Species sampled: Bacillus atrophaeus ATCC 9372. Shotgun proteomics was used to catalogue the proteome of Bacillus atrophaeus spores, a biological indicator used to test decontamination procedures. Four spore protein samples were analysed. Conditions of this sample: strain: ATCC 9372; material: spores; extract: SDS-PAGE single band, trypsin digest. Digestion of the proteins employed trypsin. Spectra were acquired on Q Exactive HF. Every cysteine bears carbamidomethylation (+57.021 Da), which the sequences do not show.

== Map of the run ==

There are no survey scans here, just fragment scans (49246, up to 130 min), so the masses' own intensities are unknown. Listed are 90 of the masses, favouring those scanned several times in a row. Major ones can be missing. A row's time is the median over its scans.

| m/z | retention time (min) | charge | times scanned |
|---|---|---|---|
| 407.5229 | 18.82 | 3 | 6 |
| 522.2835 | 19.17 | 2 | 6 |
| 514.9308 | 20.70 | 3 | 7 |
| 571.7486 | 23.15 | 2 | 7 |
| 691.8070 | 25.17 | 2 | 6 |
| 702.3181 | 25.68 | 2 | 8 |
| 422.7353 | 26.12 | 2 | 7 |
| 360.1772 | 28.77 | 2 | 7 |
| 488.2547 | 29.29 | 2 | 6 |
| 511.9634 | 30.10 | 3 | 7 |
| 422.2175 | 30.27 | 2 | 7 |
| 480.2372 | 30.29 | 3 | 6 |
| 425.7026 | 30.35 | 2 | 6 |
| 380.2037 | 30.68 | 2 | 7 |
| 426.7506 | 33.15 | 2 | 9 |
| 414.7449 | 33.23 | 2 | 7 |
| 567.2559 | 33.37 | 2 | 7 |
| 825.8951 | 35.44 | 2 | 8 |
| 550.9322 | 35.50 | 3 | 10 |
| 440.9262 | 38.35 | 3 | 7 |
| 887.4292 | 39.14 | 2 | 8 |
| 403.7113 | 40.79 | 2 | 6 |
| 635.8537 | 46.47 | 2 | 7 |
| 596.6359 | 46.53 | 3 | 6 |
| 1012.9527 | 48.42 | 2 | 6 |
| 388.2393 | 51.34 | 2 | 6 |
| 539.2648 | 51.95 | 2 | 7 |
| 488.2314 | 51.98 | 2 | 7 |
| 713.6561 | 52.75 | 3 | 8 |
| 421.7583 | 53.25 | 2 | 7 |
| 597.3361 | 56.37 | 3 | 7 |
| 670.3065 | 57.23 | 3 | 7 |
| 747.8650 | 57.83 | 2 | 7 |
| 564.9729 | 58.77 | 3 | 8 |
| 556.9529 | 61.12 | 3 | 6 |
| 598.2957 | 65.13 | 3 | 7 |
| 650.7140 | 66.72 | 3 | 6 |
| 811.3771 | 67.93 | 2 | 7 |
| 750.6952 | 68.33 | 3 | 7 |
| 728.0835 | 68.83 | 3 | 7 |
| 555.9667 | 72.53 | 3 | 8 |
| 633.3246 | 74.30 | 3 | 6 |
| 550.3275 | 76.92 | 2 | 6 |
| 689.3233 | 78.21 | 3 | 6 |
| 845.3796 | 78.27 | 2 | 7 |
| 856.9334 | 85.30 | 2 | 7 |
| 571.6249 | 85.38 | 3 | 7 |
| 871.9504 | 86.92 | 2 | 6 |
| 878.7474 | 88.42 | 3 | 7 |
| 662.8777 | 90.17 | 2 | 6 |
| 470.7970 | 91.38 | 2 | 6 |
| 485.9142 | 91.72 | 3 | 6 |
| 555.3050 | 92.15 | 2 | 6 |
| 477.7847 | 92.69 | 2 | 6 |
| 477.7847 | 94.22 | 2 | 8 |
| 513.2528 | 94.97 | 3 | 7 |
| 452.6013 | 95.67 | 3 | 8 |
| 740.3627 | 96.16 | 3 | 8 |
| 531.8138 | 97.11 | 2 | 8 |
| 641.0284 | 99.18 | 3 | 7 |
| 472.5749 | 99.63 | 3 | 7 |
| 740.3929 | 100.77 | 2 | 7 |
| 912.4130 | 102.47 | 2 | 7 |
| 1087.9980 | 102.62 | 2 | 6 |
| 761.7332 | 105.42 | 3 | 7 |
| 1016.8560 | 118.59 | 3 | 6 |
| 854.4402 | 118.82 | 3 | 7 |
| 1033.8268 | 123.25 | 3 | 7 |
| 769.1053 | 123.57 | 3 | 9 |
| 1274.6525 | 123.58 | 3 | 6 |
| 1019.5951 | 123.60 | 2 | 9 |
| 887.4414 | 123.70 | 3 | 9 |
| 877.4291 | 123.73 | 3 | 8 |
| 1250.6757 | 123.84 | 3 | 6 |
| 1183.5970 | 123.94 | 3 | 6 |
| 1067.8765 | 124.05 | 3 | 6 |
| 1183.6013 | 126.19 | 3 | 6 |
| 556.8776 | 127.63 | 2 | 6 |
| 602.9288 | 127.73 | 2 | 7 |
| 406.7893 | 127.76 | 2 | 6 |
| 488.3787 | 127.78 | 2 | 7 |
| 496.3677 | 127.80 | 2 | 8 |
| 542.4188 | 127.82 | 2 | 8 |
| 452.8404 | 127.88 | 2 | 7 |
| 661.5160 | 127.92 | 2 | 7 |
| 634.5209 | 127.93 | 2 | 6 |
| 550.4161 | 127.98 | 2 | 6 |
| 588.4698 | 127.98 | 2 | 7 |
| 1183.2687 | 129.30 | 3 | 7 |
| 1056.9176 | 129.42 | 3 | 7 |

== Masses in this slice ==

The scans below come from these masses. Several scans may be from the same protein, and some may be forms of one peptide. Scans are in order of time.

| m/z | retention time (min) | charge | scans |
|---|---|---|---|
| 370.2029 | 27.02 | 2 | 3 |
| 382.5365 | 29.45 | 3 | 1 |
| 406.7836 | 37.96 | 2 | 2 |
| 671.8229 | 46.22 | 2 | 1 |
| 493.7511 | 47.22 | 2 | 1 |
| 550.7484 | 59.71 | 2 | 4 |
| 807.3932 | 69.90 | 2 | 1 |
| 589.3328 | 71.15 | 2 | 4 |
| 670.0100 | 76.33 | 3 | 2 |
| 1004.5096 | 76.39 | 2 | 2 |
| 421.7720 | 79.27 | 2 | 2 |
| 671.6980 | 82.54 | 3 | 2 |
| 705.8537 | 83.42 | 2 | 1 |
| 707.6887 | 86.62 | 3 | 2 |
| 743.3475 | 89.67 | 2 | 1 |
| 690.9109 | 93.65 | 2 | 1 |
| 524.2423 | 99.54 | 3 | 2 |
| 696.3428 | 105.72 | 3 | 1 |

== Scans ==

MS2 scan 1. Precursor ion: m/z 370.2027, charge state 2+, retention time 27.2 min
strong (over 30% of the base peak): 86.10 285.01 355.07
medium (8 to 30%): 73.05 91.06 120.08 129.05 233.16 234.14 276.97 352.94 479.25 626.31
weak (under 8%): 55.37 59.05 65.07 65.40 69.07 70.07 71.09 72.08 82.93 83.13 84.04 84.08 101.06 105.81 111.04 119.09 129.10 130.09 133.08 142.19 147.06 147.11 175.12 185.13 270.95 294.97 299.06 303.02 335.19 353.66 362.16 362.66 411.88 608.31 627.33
Suggested sequence: IFGSTSK
Estimated confidence: very strong
Alternatives: none
Peak identities:
  84.08 immonium K-NH3
  86.10 immonium L/I
  120.08 immonium F
  129.10 y(1)-H2O
  130.09 y(1)-NH3
  147.11 y(1)
  233.16 a(2)
  234.14 y(2)
  335.19 y(3)
  479.25 y(5)
  608.31 y(6)-H2O
  626.31 y(6)

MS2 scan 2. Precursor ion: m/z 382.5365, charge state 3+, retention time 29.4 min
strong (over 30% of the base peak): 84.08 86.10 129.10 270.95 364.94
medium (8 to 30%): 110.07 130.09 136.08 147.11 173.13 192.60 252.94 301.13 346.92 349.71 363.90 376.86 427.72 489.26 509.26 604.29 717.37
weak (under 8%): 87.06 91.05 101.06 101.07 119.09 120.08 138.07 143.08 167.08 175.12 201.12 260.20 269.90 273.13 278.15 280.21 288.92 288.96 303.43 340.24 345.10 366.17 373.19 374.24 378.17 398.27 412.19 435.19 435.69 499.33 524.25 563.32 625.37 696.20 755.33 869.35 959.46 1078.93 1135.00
Suggested sequence: KYHLDDNLK
Estimated confidence: very strong
Alternatives: none
Peak identities:
  84.08 immonium K-NH3
  86.10 immonium L/I
  87.06 immonium N
  110.07 immonium H
  129.10 y(1)-H2O
  130.09 y(1)-NH3
  136.08 immonium Y
  147.11 y(1)
  260.20 y(2)
  345.10 int DDN
  366.17 int HLD
  374.24 y(3)
  376.86 p-NH3^3
  378.17 b(6)-NH3^2
  412.19 b(3)-NH3
  427.72 y(7)^2
  435.19 b(7)-NH3^2
  435.69 b(7)-NH3^2 isotope
  489.26 y(4)
  509.26 y(8)^2
  604.29 y(5)
  717.37 y(6)
  755.33 b(6)-NH3

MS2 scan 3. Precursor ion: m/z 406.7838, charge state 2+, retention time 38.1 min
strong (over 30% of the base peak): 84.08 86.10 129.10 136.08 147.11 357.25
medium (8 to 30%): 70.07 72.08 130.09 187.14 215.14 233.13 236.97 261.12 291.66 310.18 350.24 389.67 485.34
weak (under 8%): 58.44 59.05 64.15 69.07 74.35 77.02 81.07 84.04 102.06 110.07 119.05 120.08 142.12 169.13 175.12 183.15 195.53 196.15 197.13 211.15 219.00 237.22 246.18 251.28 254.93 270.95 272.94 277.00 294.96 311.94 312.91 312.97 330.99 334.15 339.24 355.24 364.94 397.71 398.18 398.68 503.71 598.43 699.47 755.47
Suggested sequence: ITIKPLK
Estimated confidence: very strong
Alternatives: none
Peak identities:
  70.07 immonium P
  84.08 immonium K-NH3
  86.10 immonium L/I
  129.10 y(1)-H2O
  130.09 y(1)-NH3
  147.11 y(1)
  183.15 int PL-CO
  187.14 a(2)
  197.13 b(2)-H2O
  211.15 int PL
  215.14 b(2)
  339.24 y(3)-H2O
  350.24 y(6)^2
  357.25 y(3)
  485.34 y(4)
  598.43 y(5)
  699.47 y(6)

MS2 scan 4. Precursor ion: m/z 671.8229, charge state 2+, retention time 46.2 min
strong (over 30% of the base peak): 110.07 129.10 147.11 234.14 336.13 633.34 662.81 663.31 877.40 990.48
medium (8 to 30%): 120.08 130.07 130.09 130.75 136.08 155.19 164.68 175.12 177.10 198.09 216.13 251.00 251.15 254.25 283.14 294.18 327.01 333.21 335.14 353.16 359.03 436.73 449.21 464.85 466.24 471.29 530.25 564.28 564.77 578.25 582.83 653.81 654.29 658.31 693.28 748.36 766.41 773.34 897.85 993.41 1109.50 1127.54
Suggested sequence: QSHLEDWNVSK
Estimated confidence: very strong
Alternatives: none
Peak identities:
  110.07 immonium H
  129.10 y(1)-H2O
  130.09 y(1)-NH3
  147.11 y(1)
  198.09 b(2)-H2O
  216.13 y(2)-H2O
  234.14 y(2)
  251.15 int HL
  333.21 y(3)
  335.14 b(3)-H2O
  336.13 b(3)-NH3
  353.16 b(3)
  449.21 b(4)-NH3
  466.24 b(4)
  564.28 y(9)^2
  578.25 b(5)-NH3
  633.34 y(5)
  662.81 p-H2O^2
  663.31 p-NH3^2
  693.28 b(6)-NH3
  748.36 y(6)
  877.40 y(7)
  990.48 y(8)
  993.41 b(8)-NH3
  1109.50 b(9)
  1127.54 y(9)

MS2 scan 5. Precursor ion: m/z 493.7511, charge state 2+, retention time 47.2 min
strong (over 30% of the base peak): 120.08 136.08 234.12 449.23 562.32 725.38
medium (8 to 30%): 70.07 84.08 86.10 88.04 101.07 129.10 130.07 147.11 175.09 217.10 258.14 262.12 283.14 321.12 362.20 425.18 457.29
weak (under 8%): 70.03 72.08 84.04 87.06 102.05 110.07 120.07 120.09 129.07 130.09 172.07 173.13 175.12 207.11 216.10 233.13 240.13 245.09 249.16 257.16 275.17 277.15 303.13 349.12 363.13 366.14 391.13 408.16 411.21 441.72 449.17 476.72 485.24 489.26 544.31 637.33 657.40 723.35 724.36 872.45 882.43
Suggested sequence: NFYISSQK
Estimated confidence: very strong
Alternatives: none
Peak identities:
  84.04 immonium Q-NH3
  84.08 immonium K-NH3
  86.10 immonium L/I
  87.06 a(1)
  101.07 immonium Q
  120.08 immonium F
  129.10 y(1)-H2O
  130.09 y(1)-NH3
  136.08 immonium Y
  147.11 y(1)
  216.10 int SQ
  234.12 a(2)
  245.09 b(2)-NH3
  249.16 int YI-CO
  257.16 y(2)-H2O
  258.14 y(2)-NH3
  262.12 b(2)
  275.17 y(2)
  277.15 int YI
  303.13 int SSQ
  362.20 y(3)
  408.16 b(3)-NH3
  425.18 b(3)
  449.23 y(4)
  485.24 p-NH3^2
  544.31 y(5)-H2O
  562.32 y(5)
  725.38 y(6)
  872.45 y(7)

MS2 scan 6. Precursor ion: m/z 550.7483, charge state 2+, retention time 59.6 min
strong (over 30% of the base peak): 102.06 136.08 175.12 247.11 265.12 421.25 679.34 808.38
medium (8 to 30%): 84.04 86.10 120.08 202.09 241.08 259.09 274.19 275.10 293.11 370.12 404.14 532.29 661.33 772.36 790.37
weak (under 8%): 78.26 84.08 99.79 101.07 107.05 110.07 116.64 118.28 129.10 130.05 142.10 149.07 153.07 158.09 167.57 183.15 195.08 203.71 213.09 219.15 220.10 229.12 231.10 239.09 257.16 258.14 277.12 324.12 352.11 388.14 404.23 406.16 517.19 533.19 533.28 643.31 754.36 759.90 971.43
Suggested sequence: EYEEEFVR
Estimated confidence: very strong
Alternatives: none
Peak identities:
  84.04 immonium E-H2O
  102.06 a(1)
  120.08 immonium F
  136.08 immonium Y
  158.09 y(1)-NH3
  175.12 y(1)
  231.10 int EE-CO
  241.08 int EE-H2O
  257.16 y(2)-NH3
  259.09 int EE
  265.12 a(2)
  274.19 y(2)
  275.10 b(2)-H2O
  277.12 int EF
  293.11 b(2)
  404.14 b(3)-H2O
  404.23 y(3)-NH3
  406.16 int EEF
  421.25 y(3)
  532.29 y(4)-H2O
  533.19 b(4)-H2O
  661.33 y(5)-H2O
  679.34 y(5)
  790.37 y(6)-H2O
  808.38 y(6)

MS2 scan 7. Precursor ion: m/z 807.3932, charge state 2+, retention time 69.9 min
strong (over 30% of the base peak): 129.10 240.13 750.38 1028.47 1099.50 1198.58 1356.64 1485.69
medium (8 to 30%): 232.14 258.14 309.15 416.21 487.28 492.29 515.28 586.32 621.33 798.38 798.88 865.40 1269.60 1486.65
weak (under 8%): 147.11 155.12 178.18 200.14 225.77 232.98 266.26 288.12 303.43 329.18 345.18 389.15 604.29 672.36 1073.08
Suggested sequence: KESAVAYDEEFLGR
Estimated confidence: very strong
Alternatives: none
Peak identities:
  232.14 y(2)
  240.13 b(2)-H2O
  258.14 b(2)
  288.12 int ESA
  329.18 int SAVA
  345.18 b(3)
  416.21 b(4)
  492.29 y(4)
  515.28 b(5)
  586.32 b(6)
  621.33 y(5)
  750.38 y(6)
  798.38 p-H2O^2
  798.88 p-NH3^2
  865.40 y(7)
  1028.47 y(8)
  1099.50 y(9)
  1198.58 y(10)
  1269.60 y(11)
  1356.64 y(12)
  1485.69 y(13)

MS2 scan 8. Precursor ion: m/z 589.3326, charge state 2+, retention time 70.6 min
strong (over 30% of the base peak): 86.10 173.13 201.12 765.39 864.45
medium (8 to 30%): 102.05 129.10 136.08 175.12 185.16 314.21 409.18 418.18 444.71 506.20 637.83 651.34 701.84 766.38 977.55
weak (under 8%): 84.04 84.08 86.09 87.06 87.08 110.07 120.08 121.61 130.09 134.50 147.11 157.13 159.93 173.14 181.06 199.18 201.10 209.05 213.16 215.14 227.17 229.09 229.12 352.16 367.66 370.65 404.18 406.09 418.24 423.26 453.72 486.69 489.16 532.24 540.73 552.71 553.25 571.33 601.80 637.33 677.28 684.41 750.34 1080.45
Suggested sequence: SIIVNNNYLK
Estimated confidence: very strong
Alternatives: none
Peak identities:
  84.08 immonium K-NH3
  86.10 immonium L/I
  87.06 immonium N
  129.10 y(1)-H2O
  130.09 y(1)-NH3
  136.08 immonium Y
  147.11 y(1)
  173.13 a(2)
  185.16 int IV-CO
  199.18 int II-CO
  201.12 b(2)
  213.16 int IV
  227.17 int II
  229.09 int NN
  314.21 b(3)
  423.26 y(3)
  506.20 int NNNY
  651.34 y(5)
  765.39 y(6)
  864.45 y(7)
  977.55 y(8)

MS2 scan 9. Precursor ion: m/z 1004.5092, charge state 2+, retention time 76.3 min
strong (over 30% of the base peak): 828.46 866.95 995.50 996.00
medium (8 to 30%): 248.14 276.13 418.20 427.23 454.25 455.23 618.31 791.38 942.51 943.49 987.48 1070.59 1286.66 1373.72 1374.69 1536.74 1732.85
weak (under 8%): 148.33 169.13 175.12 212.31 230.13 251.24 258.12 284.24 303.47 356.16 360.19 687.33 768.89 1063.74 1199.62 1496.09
Suggested sequence: QFPVYSSEKNPISINER
Estimated confidence: very strong
Alternatives: none
Peak identities:
  175.12 y(1)
  248.14 a(2)
  258.12 b(2)-H2O
  276.13 b(2)
  356.16 b(3)-NH3
  360.19 int PVY
  418.20 y(3)
  454.25 b(4)-H2O
  455.23 b(4)-NH3
  687.33 b(12)-NH3^2
  768.89 y(13)^2
  791.38 b(7)-H2O
  828.46 y(7)
  866.95 y(15)^2
  942.51 y(8)
  995.50 p-H2O^2
  996.00 p-NH3^2
  1070.59 y(9)
  1199.62 y(10)
  1286.66 y(11)
  1373.72 y(12)
  1536.74 y(13)

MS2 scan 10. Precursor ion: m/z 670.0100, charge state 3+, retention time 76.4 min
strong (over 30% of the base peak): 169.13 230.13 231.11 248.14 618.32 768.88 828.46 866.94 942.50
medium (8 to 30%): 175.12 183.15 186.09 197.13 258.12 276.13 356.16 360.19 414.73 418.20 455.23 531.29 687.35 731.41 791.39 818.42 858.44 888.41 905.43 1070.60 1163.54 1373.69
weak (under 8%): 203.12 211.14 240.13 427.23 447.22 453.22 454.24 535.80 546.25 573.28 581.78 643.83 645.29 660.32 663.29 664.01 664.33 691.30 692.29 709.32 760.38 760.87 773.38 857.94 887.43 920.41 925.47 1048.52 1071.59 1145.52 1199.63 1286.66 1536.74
The same neutral mass as scan 9, at another charge and at about the same time. Recurring here: scan 9's y(3), y(7), y(8), y(9), y(10), y(11), y(13)^2 and y(15)^2.
Suggested sequence: QFPVYSSEKNPISINER
Estimated confidence: very strong
Alternatives: none
Peak identities:
  169.13 int PV-CO
  175.12 y(1)
  183.15 int PI-CO
  197.13 int PV
  211.14 int PI
  248.14 a(2)
  258.12 b(2)-H2O
  276.13 b(2)
  356.16 b(3)-NH3
  360.19 int PVY
  414.73 y(7)^2
  418.20 y(3)
  447.22 int PVYS
  454.24 b(4)-H2O
  455.23 b(4)-NH3
  531.29 y(4)
  535.80 y(9)^2
  581.78 b(10)-H2O^2
  618.32 y(5)
  643.83 y(11)^2
  663.29 int PVYSSE
  664.01 p-H2O^3
  664.33 p-NH3^3
  687.35 y(12)^2
  731.41 y(6)
  760.38 y(13)-NH3^2
  760.87 y(13)-NH3^2 isotope
  768.88 y(13)^2
  818.42 y(14)^2
  828.46 y(7)
  857.94 y(15)-H2O^2
  858.44 y(15)-NH3^2
  866.94 y(15)^2
  920.41 b(8)-H2O
  925.47 y(8)-NH3
  942.50 y(8)
  1048.52 b(9)-H2O
  1070.60 y(9)
  1163.54 b(10)-NH3
  1199.63 y(10)
  1286.66 y(11)
  1373.69 y(12)

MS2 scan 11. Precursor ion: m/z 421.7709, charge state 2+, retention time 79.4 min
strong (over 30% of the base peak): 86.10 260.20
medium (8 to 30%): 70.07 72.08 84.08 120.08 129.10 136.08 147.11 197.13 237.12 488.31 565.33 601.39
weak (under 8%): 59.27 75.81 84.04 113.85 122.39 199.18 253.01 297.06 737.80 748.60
Suggested sequence: QIILDLK
Estimated confidence: very strong
Alternatives: none
Peak identities:
  84.04 immonium Q-NH3
  84.08 immonium K-NH3
  86.10 immonium L/I
  129.10 y(1)-H2O
  147.11 y(1)
  260.20 y(2)
  488.31 y(4)
  565.33 b(5)-H2O
  601.39 y(5)

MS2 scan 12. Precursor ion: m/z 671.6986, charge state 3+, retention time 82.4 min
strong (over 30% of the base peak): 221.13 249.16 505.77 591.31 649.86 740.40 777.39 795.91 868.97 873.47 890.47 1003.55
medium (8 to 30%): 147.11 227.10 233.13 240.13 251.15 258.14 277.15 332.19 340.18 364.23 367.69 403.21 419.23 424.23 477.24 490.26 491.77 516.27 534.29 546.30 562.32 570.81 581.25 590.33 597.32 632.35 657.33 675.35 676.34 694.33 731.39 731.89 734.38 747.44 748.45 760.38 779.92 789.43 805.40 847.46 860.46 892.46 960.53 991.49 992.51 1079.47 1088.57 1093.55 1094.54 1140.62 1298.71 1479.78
Suggested sequence: YLKEPEIHIIWTASGQK
Estimated confidence: very strong
Alternatives: none
Peak identities:
  147.11 y(1)
  227.10 int EP
  249.16 a(2)
  251.15 int IH
  258.14 y(2)-NH3
  277.15 b(2)
  332.19 y(3)
  340.18 int PEI
  364.23 int IHI
  419.23 y(4)
  477.24 int PEIH
  490.26 y(5)
  505.77 b(8)^2
  516.27 b(4)-H2O
  534.29 b(4)
  562.32 b(9)^2
  570.81 y(10)^2
  591.31 y(6)
  731.39 y(13)-H2O^2
  731.89 y(13)-NH3^2
  740.40 y(13)^2
  760.38 b(6)
  777.39 y(7)
  789.43 b(13)-NH3^2
  795.91 y(14)-H2O^2
  860.46 y(15)-NH3^2
  868.97 y(15)^2
  873.47 b(7)
  890.47 y(8)
  992.51 b(8)-H2O
  1003.55 y(9)
  1140.62 y(10)
  1479.78 y(13)

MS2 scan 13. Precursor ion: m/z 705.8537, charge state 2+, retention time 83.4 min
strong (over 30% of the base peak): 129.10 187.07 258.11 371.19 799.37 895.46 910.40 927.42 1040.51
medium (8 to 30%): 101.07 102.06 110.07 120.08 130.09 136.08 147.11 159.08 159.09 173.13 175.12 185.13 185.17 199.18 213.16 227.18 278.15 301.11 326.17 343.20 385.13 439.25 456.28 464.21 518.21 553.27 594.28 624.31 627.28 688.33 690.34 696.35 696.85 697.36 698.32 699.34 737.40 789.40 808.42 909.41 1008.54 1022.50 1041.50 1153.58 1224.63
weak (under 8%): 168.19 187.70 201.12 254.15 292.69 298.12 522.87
Suggested sequence: GEALIQTAYGEMK
Estimated confidence: very strong
Alternatives: none
Peak identities:
  101.07 immonium Q
  102.06 immonium E
  129.10 y(1)-H2O
  130.09 y(1)-NH3
  136.08 immonium Y
  147.11 y(1)
  159.08 a(2)
  185.13 int AL
  187.07 b(2)
  199.18 int LI-CO
  227.18 int LI
  258.11 b(3)
  278.15 y(2)
  343.20 a(4)
  371.19 b(4)
  456.28 int LIQT
  464.21 y(4)
  627.28 y(5)
  696.35 b(7)-NH3
  696.85 p-H2O^2
  698.32 y(6)
  799.37 y(7)
  909.41 y(8)-H2O
  910.40 y(8)-NH3
  927.42 y(8)
  1022.50 y(9)-H2O
  1040.51 y(9)
  1153.58 y(10)
  1224.63 y(11)

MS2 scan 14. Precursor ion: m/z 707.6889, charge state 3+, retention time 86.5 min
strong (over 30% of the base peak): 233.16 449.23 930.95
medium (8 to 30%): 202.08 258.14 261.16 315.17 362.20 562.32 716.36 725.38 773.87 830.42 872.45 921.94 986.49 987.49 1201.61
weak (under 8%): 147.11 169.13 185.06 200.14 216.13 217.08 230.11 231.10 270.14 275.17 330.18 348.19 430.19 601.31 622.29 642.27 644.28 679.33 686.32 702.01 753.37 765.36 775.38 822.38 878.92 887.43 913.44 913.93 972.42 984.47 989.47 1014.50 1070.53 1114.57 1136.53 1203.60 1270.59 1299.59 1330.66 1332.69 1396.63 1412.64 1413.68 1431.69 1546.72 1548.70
Relative to scan 5, the neutral mass is about 1134.56 Da heavier. Recurring here: that scan's y(1), y(2), y(3), y(4), y(5), y(6) and y(7).
Suggested sequence: FLSNLDTESKNFYISSQK
Estimated confidence: very strong
Alternatives: none
Peak identities:
  147.11 y(1)
  202.08 int SN
  216.13 int SK
  217.08 int DT
  231.10 int TE
  233.16 a(2)
  258.14 y(2)-NH3
  261.16 b(2)
  275.17 y(2)
  315.17 int LSN
  330.18 b(3)-H2O
  348.19 b(3)
  362.20 y(3)
  430.19 int SNLD
  449.23 y(4)
  562.32 y(5)
  601.31 y(10)^2
  702.01 p-NH3^3
  716.36 y(12)^2
  725.38 y(6)
  765.36 y(13)-NH3^2
  773.87 y(13)^2
  830.42 y(14)^2
  872.45 y(7)
  878.92 y(15)-NH3^2
  887.43 y(15)^2
  921.94 y(16)-H2O^2
  930.95 y(16)^2
  986.49 y(8)
  987.49 y(17)^2
  989.47 b(9)-H2O
  1114.57 y(9)
  1201.61 y(10)
  1330.66 y(11)
  1413.68 y(12)-H2O
  1431.69 y(12)
  1546.72 y(13)

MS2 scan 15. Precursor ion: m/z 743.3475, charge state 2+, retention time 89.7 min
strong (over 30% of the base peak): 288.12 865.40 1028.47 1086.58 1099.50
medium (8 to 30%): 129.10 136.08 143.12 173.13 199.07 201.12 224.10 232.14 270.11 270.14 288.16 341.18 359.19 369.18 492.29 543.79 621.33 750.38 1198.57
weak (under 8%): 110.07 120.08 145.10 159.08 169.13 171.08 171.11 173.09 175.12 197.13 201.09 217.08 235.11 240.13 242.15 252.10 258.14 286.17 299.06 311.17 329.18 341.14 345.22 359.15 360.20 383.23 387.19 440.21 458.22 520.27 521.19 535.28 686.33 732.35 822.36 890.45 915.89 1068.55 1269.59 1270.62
Against scan 7, the neutral mass is about 128.09 Da lighter. Shared peaks include that scan's y(2), y(4), y(5), y(6), y(7), y(8), y(9) and y(10). Moved by the same mass: scan 7's b(3) to 217.08 (b(2) here), b(4) to 288.12 (b(3) here), b(5) to 387.19 (b(4) here), b(6) to 458.22 (b(5) here).
Suggested sequence: ESAVAYDEEFLGR
Estimated confidence: very strong
Alternatives: none
Peak identities:
  120.08 immonium F
  136.08 immonium Y
  143.12 int AV-CO
  159.08 int SA
  171.11 int AV
  175.12 y(1)
  199.07 b(2)-H2O
  217.08 b(2)
  232.14 y(2)
  235.11 int AY
  240.13 int SAV-H2O
  242.15 int AVA
  258.14 int SAV
  270.11 b(3)-H2O
  288.12 b(3)
  329.18 int SAVA
  345.22 y(3)
  359.19 a(4)
  369.18 b(4)-H2O
  387.19 b(4)
  440.21 b(5)-H2O
  458.22 b(5)
  492.29 y(4)
  521.19 int DEEF
  621.33 y(5)
  750.38 y(6)
  865.40 y(7)
  1028.47 y(8)
  1099.50 y(9)
  1198.57 y(10)
Likely also present: SLSIPVEQLASSQK, 2+, precursor 743.91. Ions: b(2) 201.12, b(3) 288.16, y(5) 520.27, y(8) 890.45, y(10) 1086.58

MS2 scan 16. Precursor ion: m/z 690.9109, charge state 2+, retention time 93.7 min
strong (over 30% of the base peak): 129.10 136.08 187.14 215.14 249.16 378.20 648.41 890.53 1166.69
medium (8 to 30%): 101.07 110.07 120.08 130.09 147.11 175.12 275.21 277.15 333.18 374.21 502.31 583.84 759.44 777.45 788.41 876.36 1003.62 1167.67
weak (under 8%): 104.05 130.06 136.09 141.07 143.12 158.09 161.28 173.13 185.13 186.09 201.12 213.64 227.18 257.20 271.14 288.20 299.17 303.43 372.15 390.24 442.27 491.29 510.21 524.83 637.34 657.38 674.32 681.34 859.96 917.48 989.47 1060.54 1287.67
Suggested sequence: TLYILEPYLKK
Estimated confidence: very strong
Alternatives: none
Peak identities:
  129.10 y(1)-H2O
  130.09 y(1)-NH3
  136.08 immonium Y
  147.11 y(1)
  187.14 a(2)
  215.14 b(2)
  227.18 int IL
  249.16 int LY-CO
  257.20 y(2)-H2O
  275.21 y(2)
  277.15 int LY
  374.21 int PYL
  378.20 b(3)
  390.24 int LYI
  491.29 b(4)
  502.31 y(8)^2
  583.84 y(9)^2
  648.41 y(5)
  759.44 y(6)-H2O
  777.45 y(6)
  890.53 y(7)
  1003.62 y(8)
  1166.69 y(9)

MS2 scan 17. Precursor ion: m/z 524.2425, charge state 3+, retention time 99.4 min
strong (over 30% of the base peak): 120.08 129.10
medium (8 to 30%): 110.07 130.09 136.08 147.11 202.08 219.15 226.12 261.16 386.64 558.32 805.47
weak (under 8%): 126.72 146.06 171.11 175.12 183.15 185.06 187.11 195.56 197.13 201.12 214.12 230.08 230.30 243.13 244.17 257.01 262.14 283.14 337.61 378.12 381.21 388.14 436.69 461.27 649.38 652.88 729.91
Suggested sequence: unidentified

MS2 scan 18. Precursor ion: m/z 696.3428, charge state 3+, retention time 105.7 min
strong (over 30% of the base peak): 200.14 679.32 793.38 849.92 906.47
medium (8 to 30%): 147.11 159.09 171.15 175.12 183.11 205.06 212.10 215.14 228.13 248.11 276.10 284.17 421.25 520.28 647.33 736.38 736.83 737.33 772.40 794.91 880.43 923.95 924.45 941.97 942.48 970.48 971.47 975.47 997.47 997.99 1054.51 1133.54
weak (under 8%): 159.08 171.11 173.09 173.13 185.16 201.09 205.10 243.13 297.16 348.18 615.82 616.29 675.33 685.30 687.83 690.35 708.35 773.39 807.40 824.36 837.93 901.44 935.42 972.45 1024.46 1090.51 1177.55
Suggested sequence: M[Oxidation]GALLIDTREYEEEFVR
Estimated confidence: very strong
Alternatives: none
Peak identities:
  175.12 y(1)
  205.06 b(2)
  212.10 b(3)-CH4SO
  248.11 a(3)
  276.10 b(3)
  421.25 y(3)
  679.32 y(10)^2
  736.83 y(11)^2
  737.33 y(11)^2 isotope
  793.38 y(12)^2
  849.92 y(13)^2
  906.47 y(14)^2
  941.97 y(15)^2
  970.48 y(16)^2

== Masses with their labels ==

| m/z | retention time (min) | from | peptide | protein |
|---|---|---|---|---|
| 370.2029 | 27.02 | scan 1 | IFGSTSK | Bacteriocin-associated integral membrane protein (A0ABM5M486) |
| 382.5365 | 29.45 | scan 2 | KYHLDDNLK | Bacteriocin-associated integral membrane protein (A0ABM5M486) |
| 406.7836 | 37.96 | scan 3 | ITIKPLK | Bacteriocin-associated integral membrane protein (A0ABM5M486) |
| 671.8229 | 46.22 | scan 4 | QSHLEDWNVSK | Bacteriocin-associated integral membrane protein (A0ABM5M486) |
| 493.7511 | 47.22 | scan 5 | NFYISSQK | Bacteriocin-associated integral membrane protein (A0ABM5M486) |
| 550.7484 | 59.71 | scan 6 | EYEEEFVR | Bacteriocin-associated integral membrane protein (A0ABM5M486) |
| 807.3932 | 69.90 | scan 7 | KESAVAYDEEFLGR | Bacteriocin-associated integral membrane protein (A0ABM5M486) |
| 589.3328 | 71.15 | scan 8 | SIIVNNNYLK | Bacteriocin-associated integral membrane protein (A0ABM5M486) |
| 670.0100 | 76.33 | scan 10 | QFPVYSSEKNPISINER | Bacteriocin-associated integral membrane protein (A0ABM5M486) |
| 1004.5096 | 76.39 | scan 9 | QFPVYSSEKNPISINER | Bacteriocin-associated integral membrane protein (A0ABM5M486) |
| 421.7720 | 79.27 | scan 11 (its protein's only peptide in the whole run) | QIILDLK | ruvA (rests on one peptide) |
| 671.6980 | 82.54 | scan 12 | YLKEPEIHIIWTASGQK | Bacteriocin-associated integral membrane protein (A0ABM5M486) |
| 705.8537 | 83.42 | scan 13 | GEALIQTAYGEMK | mtrB |
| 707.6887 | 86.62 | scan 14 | FLSNLDTESKNFYISSQK | Bacteriocin-associated integral membrane protein (A0ABM5M486) |
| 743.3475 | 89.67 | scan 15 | ESAVAYDEEFLGR | Bacteriocin-associated integral membrane protein (A0ABM5M486) |
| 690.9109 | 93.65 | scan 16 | TLYILEPYLKK | Bacteriocin-associated integral membrane protein (A0ABM5M486) |
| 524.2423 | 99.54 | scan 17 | unassigned | - |
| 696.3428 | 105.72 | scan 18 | M[Oxidation]GALLIDTREYEEEFVR | Bacteriocin-associated integral membrane protein (A0ABM5M486) |

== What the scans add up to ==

- Scans 1, 2, 3, 4, 5, 6, 7, 8, 9, 10, 12, 14, 15, 16 and 18: 14 peptides of Bacteriocin-associated integral membrane protein (BATR1942_20270, A0ABM5M486). These scans cover residues 110-127, 139-152, 366-376, 414-430, 440-466, 494-507, 512-528 and 586-604 of its 735 residues.